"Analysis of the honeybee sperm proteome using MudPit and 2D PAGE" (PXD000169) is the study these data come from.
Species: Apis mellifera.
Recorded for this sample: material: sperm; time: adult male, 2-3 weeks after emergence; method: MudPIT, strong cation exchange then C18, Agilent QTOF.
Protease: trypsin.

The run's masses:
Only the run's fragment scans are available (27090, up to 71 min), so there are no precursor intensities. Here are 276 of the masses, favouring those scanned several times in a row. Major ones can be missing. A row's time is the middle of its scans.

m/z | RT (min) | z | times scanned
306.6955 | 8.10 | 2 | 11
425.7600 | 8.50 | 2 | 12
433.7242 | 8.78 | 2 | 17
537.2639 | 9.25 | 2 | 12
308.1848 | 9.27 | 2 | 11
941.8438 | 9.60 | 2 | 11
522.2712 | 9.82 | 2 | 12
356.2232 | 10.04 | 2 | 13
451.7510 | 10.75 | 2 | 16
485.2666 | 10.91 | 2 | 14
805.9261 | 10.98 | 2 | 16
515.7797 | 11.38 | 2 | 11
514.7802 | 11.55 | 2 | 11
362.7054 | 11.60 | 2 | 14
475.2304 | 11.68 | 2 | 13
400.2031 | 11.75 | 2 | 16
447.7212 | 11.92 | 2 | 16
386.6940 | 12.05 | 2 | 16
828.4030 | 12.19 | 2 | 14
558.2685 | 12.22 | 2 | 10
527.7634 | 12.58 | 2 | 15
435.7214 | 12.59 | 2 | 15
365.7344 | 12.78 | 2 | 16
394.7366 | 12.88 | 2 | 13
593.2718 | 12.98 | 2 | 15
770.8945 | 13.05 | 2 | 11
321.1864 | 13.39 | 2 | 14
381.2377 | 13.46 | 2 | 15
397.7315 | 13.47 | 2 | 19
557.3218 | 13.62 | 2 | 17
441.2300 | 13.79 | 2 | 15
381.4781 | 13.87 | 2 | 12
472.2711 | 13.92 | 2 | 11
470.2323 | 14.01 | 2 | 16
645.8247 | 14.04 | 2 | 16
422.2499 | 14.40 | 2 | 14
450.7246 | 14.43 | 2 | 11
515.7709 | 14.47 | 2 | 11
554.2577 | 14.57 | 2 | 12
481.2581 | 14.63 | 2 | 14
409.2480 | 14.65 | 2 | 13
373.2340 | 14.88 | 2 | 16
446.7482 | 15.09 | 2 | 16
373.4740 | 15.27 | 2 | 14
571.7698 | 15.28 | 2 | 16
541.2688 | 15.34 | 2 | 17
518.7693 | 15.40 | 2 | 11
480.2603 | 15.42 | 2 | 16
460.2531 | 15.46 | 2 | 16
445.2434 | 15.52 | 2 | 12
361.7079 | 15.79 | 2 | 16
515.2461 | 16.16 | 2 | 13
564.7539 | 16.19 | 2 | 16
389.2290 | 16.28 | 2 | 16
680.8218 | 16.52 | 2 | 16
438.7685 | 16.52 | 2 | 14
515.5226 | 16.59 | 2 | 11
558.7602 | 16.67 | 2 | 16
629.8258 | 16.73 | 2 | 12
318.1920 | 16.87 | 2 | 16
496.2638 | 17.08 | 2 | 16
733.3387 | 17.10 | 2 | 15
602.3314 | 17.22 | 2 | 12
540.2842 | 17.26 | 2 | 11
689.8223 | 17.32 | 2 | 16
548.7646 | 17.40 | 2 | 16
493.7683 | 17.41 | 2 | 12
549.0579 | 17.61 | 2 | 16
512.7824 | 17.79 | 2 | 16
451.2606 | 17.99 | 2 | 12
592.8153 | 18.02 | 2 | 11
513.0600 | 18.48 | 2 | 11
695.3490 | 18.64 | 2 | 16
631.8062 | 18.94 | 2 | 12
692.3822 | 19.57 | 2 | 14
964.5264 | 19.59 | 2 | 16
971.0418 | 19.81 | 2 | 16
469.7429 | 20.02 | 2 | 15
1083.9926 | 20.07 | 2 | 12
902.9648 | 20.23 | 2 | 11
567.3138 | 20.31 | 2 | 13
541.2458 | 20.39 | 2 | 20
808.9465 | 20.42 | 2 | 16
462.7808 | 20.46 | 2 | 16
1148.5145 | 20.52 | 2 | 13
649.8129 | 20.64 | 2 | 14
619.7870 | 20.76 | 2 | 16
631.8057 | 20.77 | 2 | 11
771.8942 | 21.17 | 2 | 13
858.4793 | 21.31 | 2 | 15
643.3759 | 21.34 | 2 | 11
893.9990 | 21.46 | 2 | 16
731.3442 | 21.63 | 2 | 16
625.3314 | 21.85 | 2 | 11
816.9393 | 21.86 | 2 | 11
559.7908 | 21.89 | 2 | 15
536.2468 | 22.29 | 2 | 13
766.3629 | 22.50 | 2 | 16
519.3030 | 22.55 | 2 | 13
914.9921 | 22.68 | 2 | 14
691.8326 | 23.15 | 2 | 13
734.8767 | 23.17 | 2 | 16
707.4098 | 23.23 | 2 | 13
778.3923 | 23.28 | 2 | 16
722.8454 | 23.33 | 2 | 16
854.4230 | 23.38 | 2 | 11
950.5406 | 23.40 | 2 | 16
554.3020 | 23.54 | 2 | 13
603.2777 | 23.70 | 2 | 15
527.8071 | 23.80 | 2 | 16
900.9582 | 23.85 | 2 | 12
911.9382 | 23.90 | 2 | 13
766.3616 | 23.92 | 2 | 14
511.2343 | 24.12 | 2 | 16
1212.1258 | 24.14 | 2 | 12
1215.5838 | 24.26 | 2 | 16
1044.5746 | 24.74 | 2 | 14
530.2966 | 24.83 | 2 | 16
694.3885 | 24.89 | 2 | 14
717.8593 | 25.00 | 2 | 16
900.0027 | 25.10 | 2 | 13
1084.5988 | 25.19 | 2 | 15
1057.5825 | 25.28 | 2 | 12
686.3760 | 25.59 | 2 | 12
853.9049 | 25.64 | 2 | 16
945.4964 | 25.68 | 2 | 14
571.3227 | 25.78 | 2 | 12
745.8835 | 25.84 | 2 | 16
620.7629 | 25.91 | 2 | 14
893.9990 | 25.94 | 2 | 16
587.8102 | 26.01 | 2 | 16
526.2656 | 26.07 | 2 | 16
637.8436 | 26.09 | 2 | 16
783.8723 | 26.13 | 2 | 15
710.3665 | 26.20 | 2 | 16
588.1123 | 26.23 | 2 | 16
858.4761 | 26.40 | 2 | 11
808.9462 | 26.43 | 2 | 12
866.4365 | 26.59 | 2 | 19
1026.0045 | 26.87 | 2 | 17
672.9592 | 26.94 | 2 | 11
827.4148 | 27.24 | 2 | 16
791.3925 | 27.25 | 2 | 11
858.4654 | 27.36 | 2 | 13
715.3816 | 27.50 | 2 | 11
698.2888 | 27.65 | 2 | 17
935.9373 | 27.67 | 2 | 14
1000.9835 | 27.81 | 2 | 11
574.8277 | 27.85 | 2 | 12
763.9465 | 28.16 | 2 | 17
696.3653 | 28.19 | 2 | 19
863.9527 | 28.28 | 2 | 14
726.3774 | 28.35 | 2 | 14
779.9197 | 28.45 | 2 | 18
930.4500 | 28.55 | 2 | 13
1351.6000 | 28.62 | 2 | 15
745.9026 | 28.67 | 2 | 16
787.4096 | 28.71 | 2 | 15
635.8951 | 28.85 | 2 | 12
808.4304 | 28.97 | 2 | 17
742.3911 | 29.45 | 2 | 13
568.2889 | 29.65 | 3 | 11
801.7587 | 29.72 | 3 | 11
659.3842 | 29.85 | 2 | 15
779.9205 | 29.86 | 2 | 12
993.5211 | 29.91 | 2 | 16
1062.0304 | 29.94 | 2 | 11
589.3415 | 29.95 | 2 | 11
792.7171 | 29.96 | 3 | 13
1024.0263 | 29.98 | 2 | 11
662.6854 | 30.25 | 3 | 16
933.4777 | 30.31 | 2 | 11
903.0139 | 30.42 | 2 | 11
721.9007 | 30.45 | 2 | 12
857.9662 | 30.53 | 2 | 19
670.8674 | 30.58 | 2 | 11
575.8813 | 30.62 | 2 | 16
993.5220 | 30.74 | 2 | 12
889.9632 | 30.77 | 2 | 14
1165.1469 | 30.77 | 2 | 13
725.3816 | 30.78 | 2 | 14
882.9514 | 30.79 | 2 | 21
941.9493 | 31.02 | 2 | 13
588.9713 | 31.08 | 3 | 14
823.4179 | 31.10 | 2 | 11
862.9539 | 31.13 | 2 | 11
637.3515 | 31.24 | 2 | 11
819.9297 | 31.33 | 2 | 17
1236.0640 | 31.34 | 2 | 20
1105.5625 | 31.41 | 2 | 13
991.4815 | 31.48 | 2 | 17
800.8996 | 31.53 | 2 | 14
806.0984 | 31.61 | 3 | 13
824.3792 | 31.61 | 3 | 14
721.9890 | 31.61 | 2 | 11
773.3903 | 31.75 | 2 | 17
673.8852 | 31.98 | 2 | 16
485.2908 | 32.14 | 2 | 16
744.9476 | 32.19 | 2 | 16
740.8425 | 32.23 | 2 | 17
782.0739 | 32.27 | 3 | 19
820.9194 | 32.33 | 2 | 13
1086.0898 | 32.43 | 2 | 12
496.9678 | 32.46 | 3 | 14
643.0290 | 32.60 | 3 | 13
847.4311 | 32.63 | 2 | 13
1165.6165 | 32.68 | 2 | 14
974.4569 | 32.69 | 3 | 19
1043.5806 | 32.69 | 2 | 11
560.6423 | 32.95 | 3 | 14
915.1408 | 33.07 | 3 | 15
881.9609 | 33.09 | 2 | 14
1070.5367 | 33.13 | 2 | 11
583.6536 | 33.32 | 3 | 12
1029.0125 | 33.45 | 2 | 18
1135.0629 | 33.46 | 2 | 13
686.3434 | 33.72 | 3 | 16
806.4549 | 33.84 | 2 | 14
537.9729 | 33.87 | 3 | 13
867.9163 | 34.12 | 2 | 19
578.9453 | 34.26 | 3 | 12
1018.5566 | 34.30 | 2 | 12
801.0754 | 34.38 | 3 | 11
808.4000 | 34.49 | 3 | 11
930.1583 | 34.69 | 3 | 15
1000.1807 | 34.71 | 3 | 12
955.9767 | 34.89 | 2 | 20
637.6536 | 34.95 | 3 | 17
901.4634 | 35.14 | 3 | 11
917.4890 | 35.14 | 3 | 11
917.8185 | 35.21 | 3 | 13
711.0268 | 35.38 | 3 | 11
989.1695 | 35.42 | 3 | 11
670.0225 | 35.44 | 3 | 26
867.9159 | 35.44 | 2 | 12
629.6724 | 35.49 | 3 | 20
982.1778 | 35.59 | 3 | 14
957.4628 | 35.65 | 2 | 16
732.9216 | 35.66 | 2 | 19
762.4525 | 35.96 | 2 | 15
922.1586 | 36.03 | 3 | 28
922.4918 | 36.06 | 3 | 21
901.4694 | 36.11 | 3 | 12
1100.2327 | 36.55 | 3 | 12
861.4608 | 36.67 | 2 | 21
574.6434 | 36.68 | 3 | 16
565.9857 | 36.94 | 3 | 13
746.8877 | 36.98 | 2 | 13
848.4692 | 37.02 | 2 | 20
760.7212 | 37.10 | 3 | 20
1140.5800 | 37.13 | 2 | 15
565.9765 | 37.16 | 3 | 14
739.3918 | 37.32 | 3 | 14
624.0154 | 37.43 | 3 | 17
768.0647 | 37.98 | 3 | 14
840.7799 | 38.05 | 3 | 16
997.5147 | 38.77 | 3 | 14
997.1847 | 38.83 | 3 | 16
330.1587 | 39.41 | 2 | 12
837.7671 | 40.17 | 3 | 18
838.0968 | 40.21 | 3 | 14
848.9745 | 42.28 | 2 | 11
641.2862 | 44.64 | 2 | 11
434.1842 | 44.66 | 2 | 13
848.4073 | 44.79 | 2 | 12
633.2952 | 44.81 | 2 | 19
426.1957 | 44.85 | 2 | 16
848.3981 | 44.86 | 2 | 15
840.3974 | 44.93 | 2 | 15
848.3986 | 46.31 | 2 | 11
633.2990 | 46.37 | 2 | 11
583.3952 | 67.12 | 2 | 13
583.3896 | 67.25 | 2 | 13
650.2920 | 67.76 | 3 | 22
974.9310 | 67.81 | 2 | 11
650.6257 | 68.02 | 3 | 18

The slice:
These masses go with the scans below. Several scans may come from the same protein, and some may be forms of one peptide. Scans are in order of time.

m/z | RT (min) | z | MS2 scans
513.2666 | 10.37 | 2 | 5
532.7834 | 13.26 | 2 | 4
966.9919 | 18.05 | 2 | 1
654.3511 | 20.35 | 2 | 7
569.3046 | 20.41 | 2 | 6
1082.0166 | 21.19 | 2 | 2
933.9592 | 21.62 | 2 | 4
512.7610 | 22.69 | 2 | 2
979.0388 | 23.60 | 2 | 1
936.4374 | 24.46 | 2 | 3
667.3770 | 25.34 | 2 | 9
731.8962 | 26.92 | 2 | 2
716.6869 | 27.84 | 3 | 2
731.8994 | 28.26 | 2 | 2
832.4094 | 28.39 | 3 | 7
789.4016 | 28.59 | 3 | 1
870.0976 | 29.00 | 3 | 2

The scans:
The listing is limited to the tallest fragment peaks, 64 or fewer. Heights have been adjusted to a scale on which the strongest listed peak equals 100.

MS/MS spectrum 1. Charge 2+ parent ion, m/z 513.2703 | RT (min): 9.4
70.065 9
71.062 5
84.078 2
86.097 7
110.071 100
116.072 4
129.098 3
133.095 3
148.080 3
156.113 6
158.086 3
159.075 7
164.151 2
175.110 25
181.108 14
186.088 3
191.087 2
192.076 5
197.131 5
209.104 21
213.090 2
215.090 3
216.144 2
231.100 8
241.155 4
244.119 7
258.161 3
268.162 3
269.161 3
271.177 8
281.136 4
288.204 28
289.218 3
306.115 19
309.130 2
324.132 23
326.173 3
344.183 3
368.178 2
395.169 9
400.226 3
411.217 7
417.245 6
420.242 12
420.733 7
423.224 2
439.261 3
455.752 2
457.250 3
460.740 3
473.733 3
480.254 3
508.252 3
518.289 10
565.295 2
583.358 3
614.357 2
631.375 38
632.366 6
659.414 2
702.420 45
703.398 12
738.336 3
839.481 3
Fragment assignments: 288.204 (y2+), 417.245 (y3+), 518.289 (y4+), 631.375 (y5+), 702.420 (y6+), 839.481 (y7+), 420.242 (y7++), 455.752 (y8++), 324.132 (b3+), 395.169 (b4+), 508.252 (b5+), 738.336 (b7+), 271.177 (y2-NH3+), 400.226 (y3-NH3+), 614.357 (y5-NH3+), 306.115 (b3-H2O+), 159.075 (a2+), 480.254 (a5+), 181.108 (internal AH-CO), 209.104 (internal AH), 213.090 (internal TE-H2O), 231.100 (internal TE), 326.173 (internal LTE-H2O), 344.183 (internal LTE), 86.097 (L/I immonium), 110.071 (H immonium)
Leading candidate: DAHALTEIR (99%)

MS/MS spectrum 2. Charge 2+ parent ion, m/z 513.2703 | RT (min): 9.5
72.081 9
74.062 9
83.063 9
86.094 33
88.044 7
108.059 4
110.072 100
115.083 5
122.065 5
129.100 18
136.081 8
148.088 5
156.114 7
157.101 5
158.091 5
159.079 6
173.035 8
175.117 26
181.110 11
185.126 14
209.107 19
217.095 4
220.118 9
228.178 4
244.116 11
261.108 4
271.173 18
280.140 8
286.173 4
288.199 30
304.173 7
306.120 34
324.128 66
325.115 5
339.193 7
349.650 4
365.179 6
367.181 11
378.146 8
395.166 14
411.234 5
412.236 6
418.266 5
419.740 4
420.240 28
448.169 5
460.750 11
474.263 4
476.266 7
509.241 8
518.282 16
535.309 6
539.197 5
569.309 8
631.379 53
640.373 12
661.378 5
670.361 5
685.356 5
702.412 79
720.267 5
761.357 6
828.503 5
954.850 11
Same precursor as scan 1 and at about the same time. Shared peaks include scan 1's b3+, b4+, y2+, y4+, y5+, y6+ and y7++.
Fragment assignments: 175.117 (y1+), 288.199 (y2+), 518.282 (y4+), 631.379 (y5+), 702.412 (y6+), 420.240 (y7++), 324.128 (b3+), 395.166 (b4+), 158.091 (y1-NH3+), 271.173 (y2-NH3+), 411.234 (y7-H2O++), 306.120 (b3-H2O+), 159.079 (a2+), 185.126 (internal AL), 280.140 (internal AHA), 286.173 (internal ALT), 74.062 (T immonium), 86.094 (L/I immonium), 110.072 (H immonium)
Leading candidate: DAHALTEIR (99%)

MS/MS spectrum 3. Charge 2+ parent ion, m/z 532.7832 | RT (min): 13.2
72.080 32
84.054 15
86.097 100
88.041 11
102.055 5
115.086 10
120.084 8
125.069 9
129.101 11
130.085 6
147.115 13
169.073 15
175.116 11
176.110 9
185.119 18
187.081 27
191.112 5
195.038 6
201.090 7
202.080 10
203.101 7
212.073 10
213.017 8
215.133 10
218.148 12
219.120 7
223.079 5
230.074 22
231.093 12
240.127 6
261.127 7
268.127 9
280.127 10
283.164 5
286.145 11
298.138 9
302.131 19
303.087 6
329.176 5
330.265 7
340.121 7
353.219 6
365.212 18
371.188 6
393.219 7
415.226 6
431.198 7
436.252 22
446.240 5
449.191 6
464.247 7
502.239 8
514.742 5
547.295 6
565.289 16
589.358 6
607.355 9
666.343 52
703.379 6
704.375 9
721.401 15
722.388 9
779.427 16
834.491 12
Fragment assignments: 147.115 (y1+), 218.148 (y2+), 365.212 (y3+), 436.252 (y4+), 565.289 (y5+), 283.164 (y5++), 666.343 (y6+), 779.427 (y7+), 286.145 (b3+), 129.101 (y1-H2O+), 130.085 (y1-NH3+), 547.295 (y5-H2O+), 268.127 (b3-H2O+), 102.055 (a1+), 201.090 (internal EA), 203.101 (internal TE-CO), 231.093 (internal TE), 302.131 (internal TEA), 72.080 (V immonium), 86.097 (L/I immonium)
Leading candidate: EGVITEAFAK (99%)

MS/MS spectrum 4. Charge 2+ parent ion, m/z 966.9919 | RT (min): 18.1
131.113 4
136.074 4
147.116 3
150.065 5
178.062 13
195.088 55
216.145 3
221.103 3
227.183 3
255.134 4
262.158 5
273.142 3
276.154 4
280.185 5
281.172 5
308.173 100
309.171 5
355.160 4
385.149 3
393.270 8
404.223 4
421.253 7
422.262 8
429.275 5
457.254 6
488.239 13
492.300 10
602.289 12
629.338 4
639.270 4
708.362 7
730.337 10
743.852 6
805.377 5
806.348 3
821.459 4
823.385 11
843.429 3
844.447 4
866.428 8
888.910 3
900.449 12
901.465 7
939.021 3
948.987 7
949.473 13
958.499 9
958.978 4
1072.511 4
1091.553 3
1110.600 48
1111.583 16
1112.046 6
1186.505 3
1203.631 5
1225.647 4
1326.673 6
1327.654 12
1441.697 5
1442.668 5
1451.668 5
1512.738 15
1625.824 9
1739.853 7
Fragment assignments: 262.158 (y2+), 488.239 (y4+), 602.289 (y5+), 730.337 (y6+), 843.429 (y7+), 900.449 (y8+), 1110.600 (y10+), 1225.647 (y11+), 1326.673 (y12+), 1441.697 (y13+), 1512.738 (y14+), 1625.824 (y15+), 195.088 (b2+), 308.173 (b3+), 421.253 (b4+), 492.300 (b5+), 708.362 (b7+), 823.385 (b8+), 1203.631 (b12+), 805.377 (b8-H2O+), 1072.511 (b11-H2O+), 280.185 (a3+), 958.499 (parent-NH3++), 309.171 (b3+ M+1), 901.465 (y8+ M+1)
Leading candidate: GHLIADTDPLGIQNPESR (99%)

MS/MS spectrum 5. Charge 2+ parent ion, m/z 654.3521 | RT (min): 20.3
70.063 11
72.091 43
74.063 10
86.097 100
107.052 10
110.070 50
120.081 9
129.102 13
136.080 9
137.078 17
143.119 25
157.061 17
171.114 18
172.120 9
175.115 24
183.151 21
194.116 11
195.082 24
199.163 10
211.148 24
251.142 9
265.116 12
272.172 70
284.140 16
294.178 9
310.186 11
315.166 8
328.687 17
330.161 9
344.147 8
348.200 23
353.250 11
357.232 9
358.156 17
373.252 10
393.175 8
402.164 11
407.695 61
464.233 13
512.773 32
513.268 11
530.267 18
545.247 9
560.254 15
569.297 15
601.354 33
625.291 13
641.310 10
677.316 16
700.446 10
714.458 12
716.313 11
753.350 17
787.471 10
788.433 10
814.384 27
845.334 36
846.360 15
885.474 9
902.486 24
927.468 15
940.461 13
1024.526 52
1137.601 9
Fragment assignments: 175.115 (y1+), 272.172 (y2+), 530.267 (y4+), 677.316 (y5+), 814.384 (y6+), 407.695 (y6++), 927.468 (y7+), 464.233 (y7++), 1024.526 (y8+), 512.773 (y8++), 1137.601 (y9+), 569.297 (y9++), 171.114 (b2+), 330.161 (y5-H2O++), 143.119 (a2+), 183.151 (internal LP-CO), 211.148 (internal LP), 348.200 (internal PLH), 753.350 (internal PLHFEE), 70.063 (P immonium), 86.097 (L/I immonium), 110.070 (H immonium), 120.081 (F immonium), 513.268 (y8++ M+1)
Leading candidate: GILPLHFEEPR (90%)

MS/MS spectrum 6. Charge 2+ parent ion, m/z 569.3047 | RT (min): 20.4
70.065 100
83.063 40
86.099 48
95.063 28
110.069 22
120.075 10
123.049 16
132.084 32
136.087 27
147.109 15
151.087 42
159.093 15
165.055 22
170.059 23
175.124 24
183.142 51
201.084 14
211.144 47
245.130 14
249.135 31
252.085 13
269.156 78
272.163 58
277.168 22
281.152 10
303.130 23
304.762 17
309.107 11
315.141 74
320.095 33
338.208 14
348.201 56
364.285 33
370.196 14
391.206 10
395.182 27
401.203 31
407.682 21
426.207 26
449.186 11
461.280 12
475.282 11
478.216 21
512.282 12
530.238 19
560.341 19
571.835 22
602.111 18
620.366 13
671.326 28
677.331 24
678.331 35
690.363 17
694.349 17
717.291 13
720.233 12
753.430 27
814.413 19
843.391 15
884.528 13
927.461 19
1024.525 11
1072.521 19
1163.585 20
Compared with scan 5, the neutral mass is about 170.09 Da lighter. The peaks in common include scan 5's y5+, y7+ and y8+.
Fragment assignments: 175.124 (y1+), 272.163 (y2+), 401.203 (y3+), 530.238 (y4+), 677.331 (y5+), 814.413 (y6+), 407.682 (y6++), 927.461 (y7+), 1024.525 (y8+), 211.144 (b2+), 461.280 (b4+), 86.099 (a1+), 183.142 (a2+), 348.201 (internal PLH), 70.065 (P immonium), 110.069 (H immonium)
Leading candidate: LPLHFEEPR (99%)

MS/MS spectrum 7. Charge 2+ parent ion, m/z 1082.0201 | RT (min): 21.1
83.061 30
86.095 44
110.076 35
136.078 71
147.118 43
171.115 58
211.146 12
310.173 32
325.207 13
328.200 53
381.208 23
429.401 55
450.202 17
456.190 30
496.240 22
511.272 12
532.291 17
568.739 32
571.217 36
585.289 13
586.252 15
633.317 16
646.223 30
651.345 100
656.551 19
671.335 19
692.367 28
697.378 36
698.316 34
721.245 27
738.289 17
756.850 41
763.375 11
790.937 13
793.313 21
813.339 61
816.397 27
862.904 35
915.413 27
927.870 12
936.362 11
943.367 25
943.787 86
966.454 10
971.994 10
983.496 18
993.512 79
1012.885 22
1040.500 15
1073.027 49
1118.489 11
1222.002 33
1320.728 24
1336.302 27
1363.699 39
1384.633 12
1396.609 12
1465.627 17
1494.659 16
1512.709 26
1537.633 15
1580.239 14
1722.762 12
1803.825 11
Fragment assignments: 147.118 (y1+), 310.173 (y2+), 651.345 (y5+), 993.512 (y8+), 456.190 (b4+), 698.316 (b6+), 813.339 (b7+), 1384.633 (b12+), 1512.709 (b13+), 756.850 (b13++), 1722.762 (b15+), 1803.825 (y15-H2O+), 1494.659 (b13-H2O+), 1073.027 (parent-H2O++), 86.095 (L/I immonium), 136.078 (Y immonium)
Leading candidate: FGHNELDEPMLTQPLMYK (99%)

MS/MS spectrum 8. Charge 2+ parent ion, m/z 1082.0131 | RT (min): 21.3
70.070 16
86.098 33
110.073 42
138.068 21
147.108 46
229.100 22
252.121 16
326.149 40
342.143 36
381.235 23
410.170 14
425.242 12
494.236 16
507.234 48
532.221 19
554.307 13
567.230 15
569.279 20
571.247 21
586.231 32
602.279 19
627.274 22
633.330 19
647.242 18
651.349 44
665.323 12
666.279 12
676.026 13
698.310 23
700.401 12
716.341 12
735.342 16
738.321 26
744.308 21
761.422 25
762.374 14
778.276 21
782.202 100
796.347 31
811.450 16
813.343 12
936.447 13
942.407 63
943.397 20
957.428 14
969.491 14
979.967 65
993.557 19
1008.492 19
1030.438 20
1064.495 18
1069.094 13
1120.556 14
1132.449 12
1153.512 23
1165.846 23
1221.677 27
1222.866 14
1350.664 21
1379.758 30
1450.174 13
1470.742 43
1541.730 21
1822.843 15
The same precursor as scan 7 and at about the same time. The peaks in common include scan 7's b6+, b7+ and y5+.
Fragment assignments: 147.108 (y1+), 554.307 (y4+), 651.349 (y5+), 993.557 (y8+), 1221.677 (y10+), 1350.664 (y11+), 979.967 (y16++), 1008.492 (y17++), 342.143 (b3+), 698.310 (b6+), 813.343 (b7+), 942.407 (b8+), 762.374 (y6-NH3+), 567.230 (b5-H2O+), 796.347 (b7-NH3+), 494.236 (internal HNEL), 86.098 (L/I immonium), 110.073 (H immonium), 943.397 (b8+ M+1)
Leading candidate: FGHNELDEPMLTQPLMYK (99%)

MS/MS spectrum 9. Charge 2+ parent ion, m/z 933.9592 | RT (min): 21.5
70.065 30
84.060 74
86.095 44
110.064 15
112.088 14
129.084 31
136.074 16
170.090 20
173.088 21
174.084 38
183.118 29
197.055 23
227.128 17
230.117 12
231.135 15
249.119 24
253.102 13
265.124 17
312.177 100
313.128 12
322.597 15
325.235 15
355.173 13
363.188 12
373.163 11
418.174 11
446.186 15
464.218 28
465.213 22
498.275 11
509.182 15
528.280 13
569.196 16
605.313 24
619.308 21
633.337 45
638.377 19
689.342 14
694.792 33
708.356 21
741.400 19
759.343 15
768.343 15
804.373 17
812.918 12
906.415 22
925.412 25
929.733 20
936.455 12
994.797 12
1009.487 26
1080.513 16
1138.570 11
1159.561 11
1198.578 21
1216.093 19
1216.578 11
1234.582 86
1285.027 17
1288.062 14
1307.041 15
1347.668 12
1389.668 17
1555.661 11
Fragment assignments: 312.177 (y2+), 708.356 (y6+), 1009.487 (y8+), 1080.513 (y9+), 1234.582 (y11+), 1347.668 (y12+), 633.337 (b5+), 1159.561 (b10+), 1216.578 (y11-H2O+), 363.188 (a3+), 925.412 (parent-NH3++), 70.065 (P immonium), 86.095 (L/I immonium), 112.088 (R-NH3 immonium)
Leading candidate: DKFEIPGAWDLPADHR (90%)

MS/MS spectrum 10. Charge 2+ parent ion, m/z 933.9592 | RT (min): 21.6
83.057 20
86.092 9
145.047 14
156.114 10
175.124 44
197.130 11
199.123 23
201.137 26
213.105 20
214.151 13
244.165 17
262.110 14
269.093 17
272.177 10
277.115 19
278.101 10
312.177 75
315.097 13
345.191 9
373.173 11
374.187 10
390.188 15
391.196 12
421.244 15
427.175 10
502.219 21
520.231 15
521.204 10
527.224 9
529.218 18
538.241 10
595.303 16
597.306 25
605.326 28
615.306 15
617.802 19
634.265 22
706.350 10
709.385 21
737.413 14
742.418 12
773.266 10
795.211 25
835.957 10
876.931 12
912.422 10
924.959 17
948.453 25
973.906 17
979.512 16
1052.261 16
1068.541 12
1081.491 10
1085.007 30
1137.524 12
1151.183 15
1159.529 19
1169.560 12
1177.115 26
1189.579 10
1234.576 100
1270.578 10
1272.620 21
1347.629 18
Fragment assignments: 175.124 (y1+), 312.177 (y2+), 595.303 (y5+), 1137.524 (y10+), 1234.576 (y11+), 617.802 (y11++), 1347.629 (y12+), 391.196 (b3+), 520.231 (b4+), 1159.529 (b10+), 1272.620 (b11+), 373.173 (b3-H2O+), 502.219 (b4-H2O+), 615.306 (b5-H2O+), 924.959 (parent-H2O++), 527.224 (internal PGAWD)
Leading candidate: DKFEIPGAWDLPADHR (99%)

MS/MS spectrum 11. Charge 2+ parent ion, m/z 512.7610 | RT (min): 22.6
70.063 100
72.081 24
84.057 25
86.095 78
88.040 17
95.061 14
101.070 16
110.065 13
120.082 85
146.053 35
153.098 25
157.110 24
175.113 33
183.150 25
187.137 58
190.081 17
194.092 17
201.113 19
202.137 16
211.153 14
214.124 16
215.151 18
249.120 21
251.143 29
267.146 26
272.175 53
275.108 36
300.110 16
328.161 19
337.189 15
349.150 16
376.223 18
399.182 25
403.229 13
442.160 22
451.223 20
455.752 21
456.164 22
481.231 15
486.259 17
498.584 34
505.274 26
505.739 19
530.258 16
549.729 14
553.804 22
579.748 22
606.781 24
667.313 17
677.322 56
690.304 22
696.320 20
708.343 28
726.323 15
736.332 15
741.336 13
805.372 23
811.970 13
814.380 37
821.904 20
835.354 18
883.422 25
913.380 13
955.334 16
Against scan 5, this peptide measures about 283.18 Da lighter. The peaks in common include that scan's y1+, y2+, y4+, y5+ and y6+.
Fragment assignments: 175.113 (y1+), 272.175 (y2+), 530.258 (y4+), 677.322 (y5+), 814.380 (y6+), 157.110 (y1-H2O+), 399.182 (y6-NH3++), 183.150 (a2+), 70.063 (P immonium), 86.095 (L/I immonium), 120.082 (F immonium)
Leading candidate: PLHFEEPR (99%)

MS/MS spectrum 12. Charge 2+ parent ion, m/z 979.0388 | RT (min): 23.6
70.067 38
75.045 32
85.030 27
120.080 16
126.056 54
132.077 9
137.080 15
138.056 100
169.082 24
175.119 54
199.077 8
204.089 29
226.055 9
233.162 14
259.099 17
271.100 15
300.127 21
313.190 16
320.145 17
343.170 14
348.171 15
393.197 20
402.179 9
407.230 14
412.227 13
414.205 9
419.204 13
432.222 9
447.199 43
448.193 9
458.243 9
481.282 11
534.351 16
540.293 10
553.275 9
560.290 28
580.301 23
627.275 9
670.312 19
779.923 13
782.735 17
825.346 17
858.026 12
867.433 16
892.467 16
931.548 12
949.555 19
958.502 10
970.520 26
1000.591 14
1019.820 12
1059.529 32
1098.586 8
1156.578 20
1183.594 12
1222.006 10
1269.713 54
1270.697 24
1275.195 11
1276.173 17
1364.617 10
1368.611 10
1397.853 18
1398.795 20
Fragment assignments: 175.119 (y1+), 1000.591 (y9+), 1269.713 (y12+), 300.127 (b3+), 447.199 (b4+), 560.290 (b5+), 1098.586 (y10-NH3+), 419.204 (a4+), 970.520 (parent-NH3++), 70.067 (P immonium), 120.080 (F immonium), 1270.697 (y12+ M+1)
Leading candidate: NQGFIKPGDAVIVVTGWR (75%)

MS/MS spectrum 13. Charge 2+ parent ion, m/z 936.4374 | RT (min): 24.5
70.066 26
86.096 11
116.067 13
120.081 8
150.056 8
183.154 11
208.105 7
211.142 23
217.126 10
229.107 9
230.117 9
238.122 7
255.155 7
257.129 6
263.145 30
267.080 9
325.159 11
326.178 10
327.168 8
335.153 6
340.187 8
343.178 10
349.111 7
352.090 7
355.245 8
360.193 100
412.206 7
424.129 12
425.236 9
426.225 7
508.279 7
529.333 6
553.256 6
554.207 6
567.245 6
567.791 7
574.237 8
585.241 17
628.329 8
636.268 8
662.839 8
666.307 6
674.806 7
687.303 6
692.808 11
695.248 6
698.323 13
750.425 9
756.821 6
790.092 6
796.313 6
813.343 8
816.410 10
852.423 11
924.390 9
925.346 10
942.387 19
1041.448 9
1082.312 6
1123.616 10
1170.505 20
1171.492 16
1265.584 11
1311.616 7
Compared with scan 8, this peptide measures about 291.15 Da lighter. Recurring here: that scan's b6+, b7+ and b8+. Shifted by that mass: scan 8's y5+ to 360.193 (y3+ here).
Fragment assignments: 150.056 (y1+), 263.145 (y2+), 360.193 (y3+), 585.241 (b5+), 698.323 (b6+), 813.343 (b7+), 942.387 (b8+), 1170.505 (b10+), 692.808 (b12++), 756.821 (b13++), 816.410 (y7-NH3+), 567.245 (b5-H2O+), 796.313 (b7-NH3+), 924.390 (b8-H2O+), 925.346 (b8-NH3+), 1265.584 (b11-H2O+), 211.142 (internal PL), 230.117 (internal TQ), 327.168 (internal TQP), 70.066 (P immonium), 86.096 (L/I immonium), 120.081 (F immonium), 1171.492 (b10+ M+1)
Leading candidate: FGHNELDEPMLTQPLM (99%)

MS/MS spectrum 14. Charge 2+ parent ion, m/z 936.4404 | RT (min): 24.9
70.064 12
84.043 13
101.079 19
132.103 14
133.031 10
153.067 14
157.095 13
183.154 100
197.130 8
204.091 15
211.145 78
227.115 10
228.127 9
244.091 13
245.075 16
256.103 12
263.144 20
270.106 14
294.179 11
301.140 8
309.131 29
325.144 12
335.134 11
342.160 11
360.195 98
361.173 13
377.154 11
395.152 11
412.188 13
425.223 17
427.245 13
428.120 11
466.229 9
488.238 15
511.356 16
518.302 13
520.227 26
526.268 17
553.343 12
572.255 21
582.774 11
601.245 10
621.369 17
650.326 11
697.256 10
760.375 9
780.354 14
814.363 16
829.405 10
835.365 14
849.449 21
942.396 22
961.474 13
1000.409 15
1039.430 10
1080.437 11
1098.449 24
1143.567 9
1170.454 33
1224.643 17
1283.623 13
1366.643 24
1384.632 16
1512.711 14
The same precursor as scan 13 and at about the same time. Recurring here: that scan's b8+, y2+ and y3+.
Fragment assignments: 263.144 (y2+), 360.195 (y3+), 488.238 (y4+), 342.160 (b3+), 942.396 (b8+), 1039.430 (b9+), 520.227 (b9++), 1170.454 (b10+), 1283.623 (b11+), 1384.632 (b12+), 1512.711 (b13+), 572.255 (y5-NH3+), 1366.643 (b12-H2O+), 309.131 (internal GHN), 70.064 (P immonium), 84.043 (E-H2O immonium)
Leading candidate: FGHNELDEPMLTQPLM (99%)

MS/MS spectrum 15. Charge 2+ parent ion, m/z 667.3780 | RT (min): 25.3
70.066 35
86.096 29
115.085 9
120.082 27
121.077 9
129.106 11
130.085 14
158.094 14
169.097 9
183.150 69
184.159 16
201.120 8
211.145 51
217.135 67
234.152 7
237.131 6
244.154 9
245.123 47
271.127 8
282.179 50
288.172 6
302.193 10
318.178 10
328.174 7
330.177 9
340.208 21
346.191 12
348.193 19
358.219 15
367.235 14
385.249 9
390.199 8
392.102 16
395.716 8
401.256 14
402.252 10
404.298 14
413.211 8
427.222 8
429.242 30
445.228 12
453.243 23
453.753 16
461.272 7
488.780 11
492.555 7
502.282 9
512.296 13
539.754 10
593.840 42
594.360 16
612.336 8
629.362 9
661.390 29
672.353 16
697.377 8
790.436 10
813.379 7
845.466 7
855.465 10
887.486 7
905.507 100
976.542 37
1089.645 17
Fragment assignments: 234.152 (y2+), 348.193 (y4+), 461.272 (y5+), 661.390 (y7+), 905.507 (y9+), 453.243 (y9++), 976.542 (y10+), 488.780 (y10++), 1089.645 (y11+), 593.840 (y12++), 245.123 (b2+), 358.219 (b3+), 429.242 (b4+), 130.085 (y1-NH3+), 330.177 (y4-H2O+), 790.436 (y8-H2O+), 395.716 (y8-H2O++), 887.486 (y9-H2O+), 340.208 (b3-H2O+), 855.465 (b8-H2O+), 217.135 (a2+), 401.256 (a4+), 169.097 (internal AP), 183.150 (internal PL-CO), 201.120 (internal TV), 211.145 (internal PL), 282.179 (internal PLA), 70.066 (P immonium), 86.096 (L/I immonium), 120.082 (F immonium)
Leading candidate: FPLAPFTVIGGSK (99%)

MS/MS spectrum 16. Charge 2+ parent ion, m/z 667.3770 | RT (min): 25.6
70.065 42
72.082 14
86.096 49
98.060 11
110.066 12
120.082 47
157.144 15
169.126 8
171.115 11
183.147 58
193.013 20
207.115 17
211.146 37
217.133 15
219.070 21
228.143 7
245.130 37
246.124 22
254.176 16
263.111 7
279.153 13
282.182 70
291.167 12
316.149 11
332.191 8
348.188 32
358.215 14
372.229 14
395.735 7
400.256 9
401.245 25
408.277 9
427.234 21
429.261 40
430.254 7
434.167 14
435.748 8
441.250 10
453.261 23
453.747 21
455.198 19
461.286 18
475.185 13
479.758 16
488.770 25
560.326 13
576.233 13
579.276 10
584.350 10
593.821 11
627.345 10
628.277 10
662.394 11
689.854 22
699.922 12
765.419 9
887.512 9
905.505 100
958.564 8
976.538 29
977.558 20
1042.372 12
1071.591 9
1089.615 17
Same precursor as scan 15 and at about the same time. The peaks in common include scan 15's b2+, b3+, y4+, y9+, y10+ and y10++.
Fragment assignments: 291.167 (y3+), 348.188 (y4+), 461.286 (y5+), 560.326 (y6+), 905.505 (y9+), 453.261 (y9++), 976.538 (y10+), 488.770 (y10++), 1089.615 (y11+), 593.821 (y12++), 245.130 (b2+), 358.215 (b3+), 429.261 (b4+), 395.735 (y8-H2O++), 887.512 (y9-H2O+), 958.564 (y10-H2O+), 479.758 (y10-H2O++), 1071.591 (y11-H2O+), 217.133 (a2+), 171.115 (internal IG), 183.147 (internal PL-CO), 211.146 (internal PL), 282.182 (internal PLA), 627.345 (internal PLAPFT), 70.065 (P immonium), 72.082 (V immonium), 86.096 (L/I immonium), 120.082 (F immonium)
Leading candidate: FPLAPFTVIGGSK (99%)

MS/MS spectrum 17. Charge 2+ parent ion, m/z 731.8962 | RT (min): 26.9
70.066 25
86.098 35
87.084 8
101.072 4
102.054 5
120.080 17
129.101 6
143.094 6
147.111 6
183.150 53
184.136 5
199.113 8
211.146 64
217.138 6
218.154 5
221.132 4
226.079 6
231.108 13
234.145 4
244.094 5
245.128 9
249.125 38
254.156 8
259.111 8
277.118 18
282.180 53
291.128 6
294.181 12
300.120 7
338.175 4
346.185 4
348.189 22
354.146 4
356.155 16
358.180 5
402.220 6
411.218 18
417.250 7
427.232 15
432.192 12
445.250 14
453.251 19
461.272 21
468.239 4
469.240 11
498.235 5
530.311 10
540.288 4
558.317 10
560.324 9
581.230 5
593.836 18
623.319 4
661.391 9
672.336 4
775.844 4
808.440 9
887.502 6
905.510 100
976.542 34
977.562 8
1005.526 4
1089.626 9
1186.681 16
Relative to scan 15, the neutral mass is about 129.04 Da heavier. Recurring here: scan 15's y4+, y5+, y7+, y9+, y9++, y10+, y11+ and y12++.
Fragment assignments: 147.111 (y1+), 234.145 (y2+), 348.189 (y4+), 461.272 (y5+), 560.324 (y6+), 661.391 (y7+), 808.440 (y8+), 905.510 (y9+), 453.251 (y9++), 976.542 (y10+), 1089.626 (y11+), 1186.681 (y12+), 593.836 (y12++), 277.118 (b2+), 129.101 (y1-H2O+), 887.502 (y9-H2O+), 259.111 (b2-H2O+), 356.155 (b3-H2O+), 469.240 (b4-H2O+), 540.288 (b5-H2O+), 102.054 (a1+), 249.125 (a2+), 346.185 (a3+), 183.150 (internal PL-CO), 211.146 (internal PL), 245.128 (internal FP), 282.180 (internal PLA), 445.250 (internal PFTV), 70.066 (P immonium), 86.098 (L/I immonium), 120.080 (F immonium)
Leading candidate: EFPLAPFTVIGGSK (99%)

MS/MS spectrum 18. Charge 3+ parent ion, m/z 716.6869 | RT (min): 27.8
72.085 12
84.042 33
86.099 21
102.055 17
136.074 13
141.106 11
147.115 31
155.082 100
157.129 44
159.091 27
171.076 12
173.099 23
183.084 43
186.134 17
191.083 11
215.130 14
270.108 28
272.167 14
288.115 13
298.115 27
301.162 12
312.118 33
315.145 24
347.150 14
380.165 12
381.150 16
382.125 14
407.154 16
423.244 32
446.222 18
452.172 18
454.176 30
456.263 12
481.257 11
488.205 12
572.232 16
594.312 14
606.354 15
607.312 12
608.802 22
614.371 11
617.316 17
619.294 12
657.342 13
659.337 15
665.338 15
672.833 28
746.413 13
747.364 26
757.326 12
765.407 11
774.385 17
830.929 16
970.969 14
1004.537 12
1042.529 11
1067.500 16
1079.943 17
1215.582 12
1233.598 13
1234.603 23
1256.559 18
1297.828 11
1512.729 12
Fragment assignments: 147.115 (y1+), 607.312 (y5+), 446.222 (y7++), 1004.537 (y8+), 617.316 (y10++), 774.385 (y12++), 830.929 (y13++), 488.205 (b5+), 608.802 (y10-NH3++), 672.833 (y11-NH3++), 312.118 (b3-H2O+), 102.055 (a1+), 270.108 (internal AES-H2O), 288.115 (internal AES), 84.042 (E-H2O immonium), 86.099 (L/I immonium), 159.091 (W immonium)
Leading candidate: EAESAIWQTQLFHELSMK (85%)

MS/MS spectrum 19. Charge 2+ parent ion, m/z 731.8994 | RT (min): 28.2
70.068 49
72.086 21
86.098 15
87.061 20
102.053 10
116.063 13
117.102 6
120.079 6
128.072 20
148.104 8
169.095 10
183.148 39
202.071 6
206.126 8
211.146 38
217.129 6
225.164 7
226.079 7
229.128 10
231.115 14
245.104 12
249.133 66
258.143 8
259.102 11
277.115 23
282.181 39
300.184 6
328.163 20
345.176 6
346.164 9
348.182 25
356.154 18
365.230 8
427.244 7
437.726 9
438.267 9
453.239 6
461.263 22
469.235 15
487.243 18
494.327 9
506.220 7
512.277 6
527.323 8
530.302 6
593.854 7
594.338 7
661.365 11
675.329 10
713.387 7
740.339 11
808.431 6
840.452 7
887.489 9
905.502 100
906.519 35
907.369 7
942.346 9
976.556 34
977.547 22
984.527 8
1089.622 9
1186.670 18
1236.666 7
Same precursor as scan 17. Recurring here: that scan's b2+, y4+, y5+, y8+, y9+, y10+, y11+ and y12+.
Fragment assignments: 348.182 (y4+), 461.263 (y5+), 661.365 (y7+), 808.431 (y8+), 905.502 (y9+), 453.239 (y9++), 976.556 (y10+), 1089.622 (y11+), 1186.670 (y12+), 593.854 (y12++), 277.115 (b2+), 487.243 (b4+), 887.489 (y9-H2O+), 259.102 (b2-H2O+), 356.154 (b3-H2O+), 469.235 (b4-H2O+), 984.527 (b9-H2O+), 102.053 (a1+), 249.133 (a2+), 346.164 (a3+), 169.095 (internal AP), 183.148 (internal PL-CO), 211.146 (internal PL), 282.181 (internal PLA), 86.098 (L/I immonium), 120.079 (F immonium), 906.519 (y9+ M+1), 977.547 (y10+ M+1)
Leading candidate: EFPLAPFTVIGGSK (99%)

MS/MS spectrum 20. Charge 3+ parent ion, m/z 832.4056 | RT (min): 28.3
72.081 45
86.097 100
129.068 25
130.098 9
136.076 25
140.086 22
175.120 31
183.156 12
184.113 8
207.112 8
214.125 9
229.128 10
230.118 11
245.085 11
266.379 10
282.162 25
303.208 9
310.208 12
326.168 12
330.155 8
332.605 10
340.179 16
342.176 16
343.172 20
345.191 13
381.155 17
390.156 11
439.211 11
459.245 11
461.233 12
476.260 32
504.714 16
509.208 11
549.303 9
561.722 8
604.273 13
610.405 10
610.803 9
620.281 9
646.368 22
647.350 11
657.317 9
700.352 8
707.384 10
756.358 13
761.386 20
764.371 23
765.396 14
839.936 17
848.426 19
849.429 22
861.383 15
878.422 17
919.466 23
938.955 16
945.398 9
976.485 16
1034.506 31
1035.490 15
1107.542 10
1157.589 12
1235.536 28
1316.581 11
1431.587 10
Fragment assignments: 175.120 (y1+), 476.260 (y4+), 646.368 (y6+), 761.386 (y7+), 848.426 (y8+), 919.466 (y9+), 1034.506 (y10+), 381.155 (b3+), 509.208 (b4+), 764.371 (b7+), 878.422 (b8+), 1235.536 (b11+), 229.128 (y2-NH3+), 459.245 (y4-NH3+), 230.118 (y4-NH3++), 861.383 (b8-NH3+), 945.398 (b18-NH3++), 72.081 (V immonium), 86.097 (L/I immonium)
Leading candidate: ENHQGVVNIDEIIDASDGIMVAR (99%)

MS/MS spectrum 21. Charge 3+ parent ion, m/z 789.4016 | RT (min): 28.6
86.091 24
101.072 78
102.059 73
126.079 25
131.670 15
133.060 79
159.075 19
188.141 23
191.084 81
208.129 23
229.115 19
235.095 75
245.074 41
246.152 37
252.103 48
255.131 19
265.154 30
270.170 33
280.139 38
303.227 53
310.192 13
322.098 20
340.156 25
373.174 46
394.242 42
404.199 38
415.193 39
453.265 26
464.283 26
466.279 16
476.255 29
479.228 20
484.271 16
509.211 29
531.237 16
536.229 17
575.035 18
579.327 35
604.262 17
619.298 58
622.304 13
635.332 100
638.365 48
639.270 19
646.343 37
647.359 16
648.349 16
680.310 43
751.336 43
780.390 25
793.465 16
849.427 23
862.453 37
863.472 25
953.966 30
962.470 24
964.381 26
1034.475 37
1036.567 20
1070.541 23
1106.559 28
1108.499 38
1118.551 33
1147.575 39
Fragment assignments: 246.152 (y2+), 476.255 (y4+), 646.343 (y6+), 1034.475 (y10+), 1147.575 (y11+), 252.103 (b2+), 635.332 (b6+), 862.453 (b8+), 1106.559 (b10+), 622.304 (y12-NH3++), 751.336 (b14-NH3++), 101.072 (Q immonium)
Leading candidate: NHQGVVNIDEIIDASDGIMVAR (90%)

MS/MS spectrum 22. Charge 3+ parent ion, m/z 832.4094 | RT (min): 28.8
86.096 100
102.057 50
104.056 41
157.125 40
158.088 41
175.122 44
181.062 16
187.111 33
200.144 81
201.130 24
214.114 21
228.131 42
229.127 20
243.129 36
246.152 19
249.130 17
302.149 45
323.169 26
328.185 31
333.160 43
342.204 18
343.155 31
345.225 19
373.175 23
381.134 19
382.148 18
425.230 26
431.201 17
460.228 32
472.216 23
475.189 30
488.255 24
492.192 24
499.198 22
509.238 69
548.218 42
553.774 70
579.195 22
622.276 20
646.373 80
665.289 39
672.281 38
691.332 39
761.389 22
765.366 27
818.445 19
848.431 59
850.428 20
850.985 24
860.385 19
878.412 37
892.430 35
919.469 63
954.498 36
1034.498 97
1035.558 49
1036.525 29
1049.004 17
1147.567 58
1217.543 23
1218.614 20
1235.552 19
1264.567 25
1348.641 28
The same precursor as scan 20 and at about the same time. Shared peaks include that scan's b8+, b11+, y1+, y6+, y7+, y8+, y9+ and y10+.
Fragment assignments: 175.122 (y1+), 246.152 (y2+), 345.225 (y3+), 646.373 (y6+), 761.389 (y7+), 848.431 (y8+), 919.469 (y9+), 460.228 (y9++), 1034.498 (y10+), 1147.567 (y11+), 665.289 (b6+), 333.160 (b6++), 878.412 (b8+), 553.774 (b10++), 1235.552 (b11+), 1348.641 (b12+), 158.088 (y1-NH3+), 229.127 (y2-NH3+), 509.238 (y10-NH3++), 1049.004 (y20-H2O++), 492.192 (b4-NH3+), 548.218 (b5-H2O+), 860.385 (b8-H2O+), 431.201 (b8-NH3++), 1217.543 (b11-H2O+), 102.057 (a1+), 850.428 (a8+), 214.114 (internal VN), 228.131 (internal NI), 302.149 (internal GIM), 342.204 (internal IID), 343.155 (internal NID), 373.175 (internal SDGI), 86.096 (L/I immonium)
Leading candidate: ENHQGVVNIDEIIDASDGIMVAR (99%)

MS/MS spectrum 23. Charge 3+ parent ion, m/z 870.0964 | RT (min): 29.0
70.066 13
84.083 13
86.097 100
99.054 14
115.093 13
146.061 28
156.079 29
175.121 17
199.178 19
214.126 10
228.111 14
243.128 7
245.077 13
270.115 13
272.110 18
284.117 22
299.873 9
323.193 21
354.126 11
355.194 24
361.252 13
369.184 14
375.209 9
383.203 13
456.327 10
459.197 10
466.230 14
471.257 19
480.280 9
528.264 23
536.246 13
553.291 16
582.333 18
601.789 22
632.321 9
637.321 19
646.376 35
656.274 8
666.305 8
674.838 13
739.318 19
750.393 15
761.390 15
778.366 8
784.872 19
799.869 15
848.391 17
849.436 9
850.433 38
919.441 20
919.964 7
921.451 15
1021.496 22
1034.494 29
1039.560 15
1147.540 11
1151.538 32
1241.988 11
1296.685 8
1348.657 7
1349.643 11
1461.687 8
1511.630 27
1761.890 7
Against scan 22, this peptide measures about 113.06 Da heavier. Recurring here: scan 22's y1+, y6+, y7+ and y10+. Shifted by that mass: scan 22's b6+ to 778.366 (b7+ here), b12+ to 1461.687 (b13+ here).
Fragment assignments: 175.121 (y1+), 646.376 (y6+), 761.390 (y7+), 848.391 (y8+), 919.441 (y9+), 1034.494 (y10+), 1147.540 (y11+), 243.128 (b2+), 778.366 (b7+), 1348.657 (b12+), 674.838 (b12++), 1461.687 (b13+), 601.789 (b11-NH3++), 666.305 (b12-NH3++), 86.097 (L/I immonium), 1349.643 (b12+ M+1)
Leading candidate: IENHQGVVNIDEIIDASDGIMVAR (90%)

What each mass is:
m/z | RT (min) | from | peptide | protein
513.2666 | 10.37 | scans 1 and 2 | DAHALTEIR | Pyruvate kinase (A0A7M7LRZ9)
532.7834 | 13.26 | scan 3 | EGVITEAFAK | 2-oxoglutarate dehydrogenase, mitochondrial (A0A7M7MNB4)
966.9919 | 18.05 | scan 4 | GHLIADTDPLGIQNPESR | 2-oxoglutarate dehydrogenase, mitochondrial (A0A7M7MNB4)
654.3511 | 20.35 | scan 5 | GILPLHFEEPR | Pyruvate kinase (A0A7M7LRZ9)
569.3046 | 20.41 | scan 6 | LPLHFEEPR | Pyruvate kinase (A0A7M7LRZ9)
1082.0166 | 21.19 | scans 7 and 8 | FGHNELDEPMLTQPLMYK | 2-oxoglutarate dehydrogenase, mitochondrial (A0A7M7MNB4)
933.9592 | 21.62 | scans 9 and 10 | DKFEIPGAWDLPADHR | 2-oxoglutarate dehydrogenase, mitochondrial (A0A7M7MNB4)
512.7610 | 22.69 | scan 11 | PLHFEEPR | Pyruvate kinase (A0A7M7LRZ9)
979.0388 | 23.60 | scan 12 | NQGFIKPGDAVIVVTGWR (uncertain) | Pyruvate kinase (A0A7M7LRZ9), if the peptide is right
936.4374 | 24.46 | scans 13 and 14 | FGHNELDEPMLTQPLM | 2-oxoglutarate dehydrogenase, mitochondrial (A0A7M7MNB4)
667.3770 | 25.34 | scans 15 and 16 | FPLAPFTVIGGSK | 2-oxoglutarate dehydrogenase, mitochondrial (A0A7M7MNB4)
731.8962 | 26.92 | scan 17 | EFPLAPFTVIGGSK | 2-oxoglutarate dehydrogenase, mitochondrial (A0A7M7MNB4)
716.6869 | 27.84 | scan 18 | EAESAIWQTQLFHELSMK | Pyruvate kinase (A0A7M7LRZ9)
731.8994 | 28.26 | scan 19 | EFPLAPFTVIGGSK | 2-oxoglutarate dehydrogenase, mitochondrial (A0A7M7MNB4)
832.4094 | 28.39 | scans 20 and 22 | ENHQGVVNIDEIIDASDGIMVAR | Pyruvate kinase (A0A7M7LRZ9)
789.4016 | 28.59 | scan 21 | NHQGVVNIDEIIDASDGIMVAR | Pyruvate kinase (A0A7M7LRZ9)
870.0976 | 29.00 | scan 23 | IENHQGVVNIDEIIDASDGIMVAR | Pyruvate kinase (A0A7M7LRZ9)

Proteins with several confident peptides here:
- Scans 1, 2, 5, 6, 11, 18, 20, 21, 22 and 23: 8 peptides of Pyruvate kinase (LOC552007, A0A7M7LRZ9). These scans cover residues 290-298, 314-337, 427-444 and 511-521 of its 574 residues. Scan 12 may belong here too.
- Scans 3, 4, 7, 8, 9, 10, 13, 14, 15, 16, 17 and 19: 7 peptides of 2-oxoglutarate dehydrogenase, mitochondrial (LOC413768, A0A7M7MNB4). These scans cover residues 176-193, 222-235, 273-288, 548-565 and 584-593 of its 1053 residues.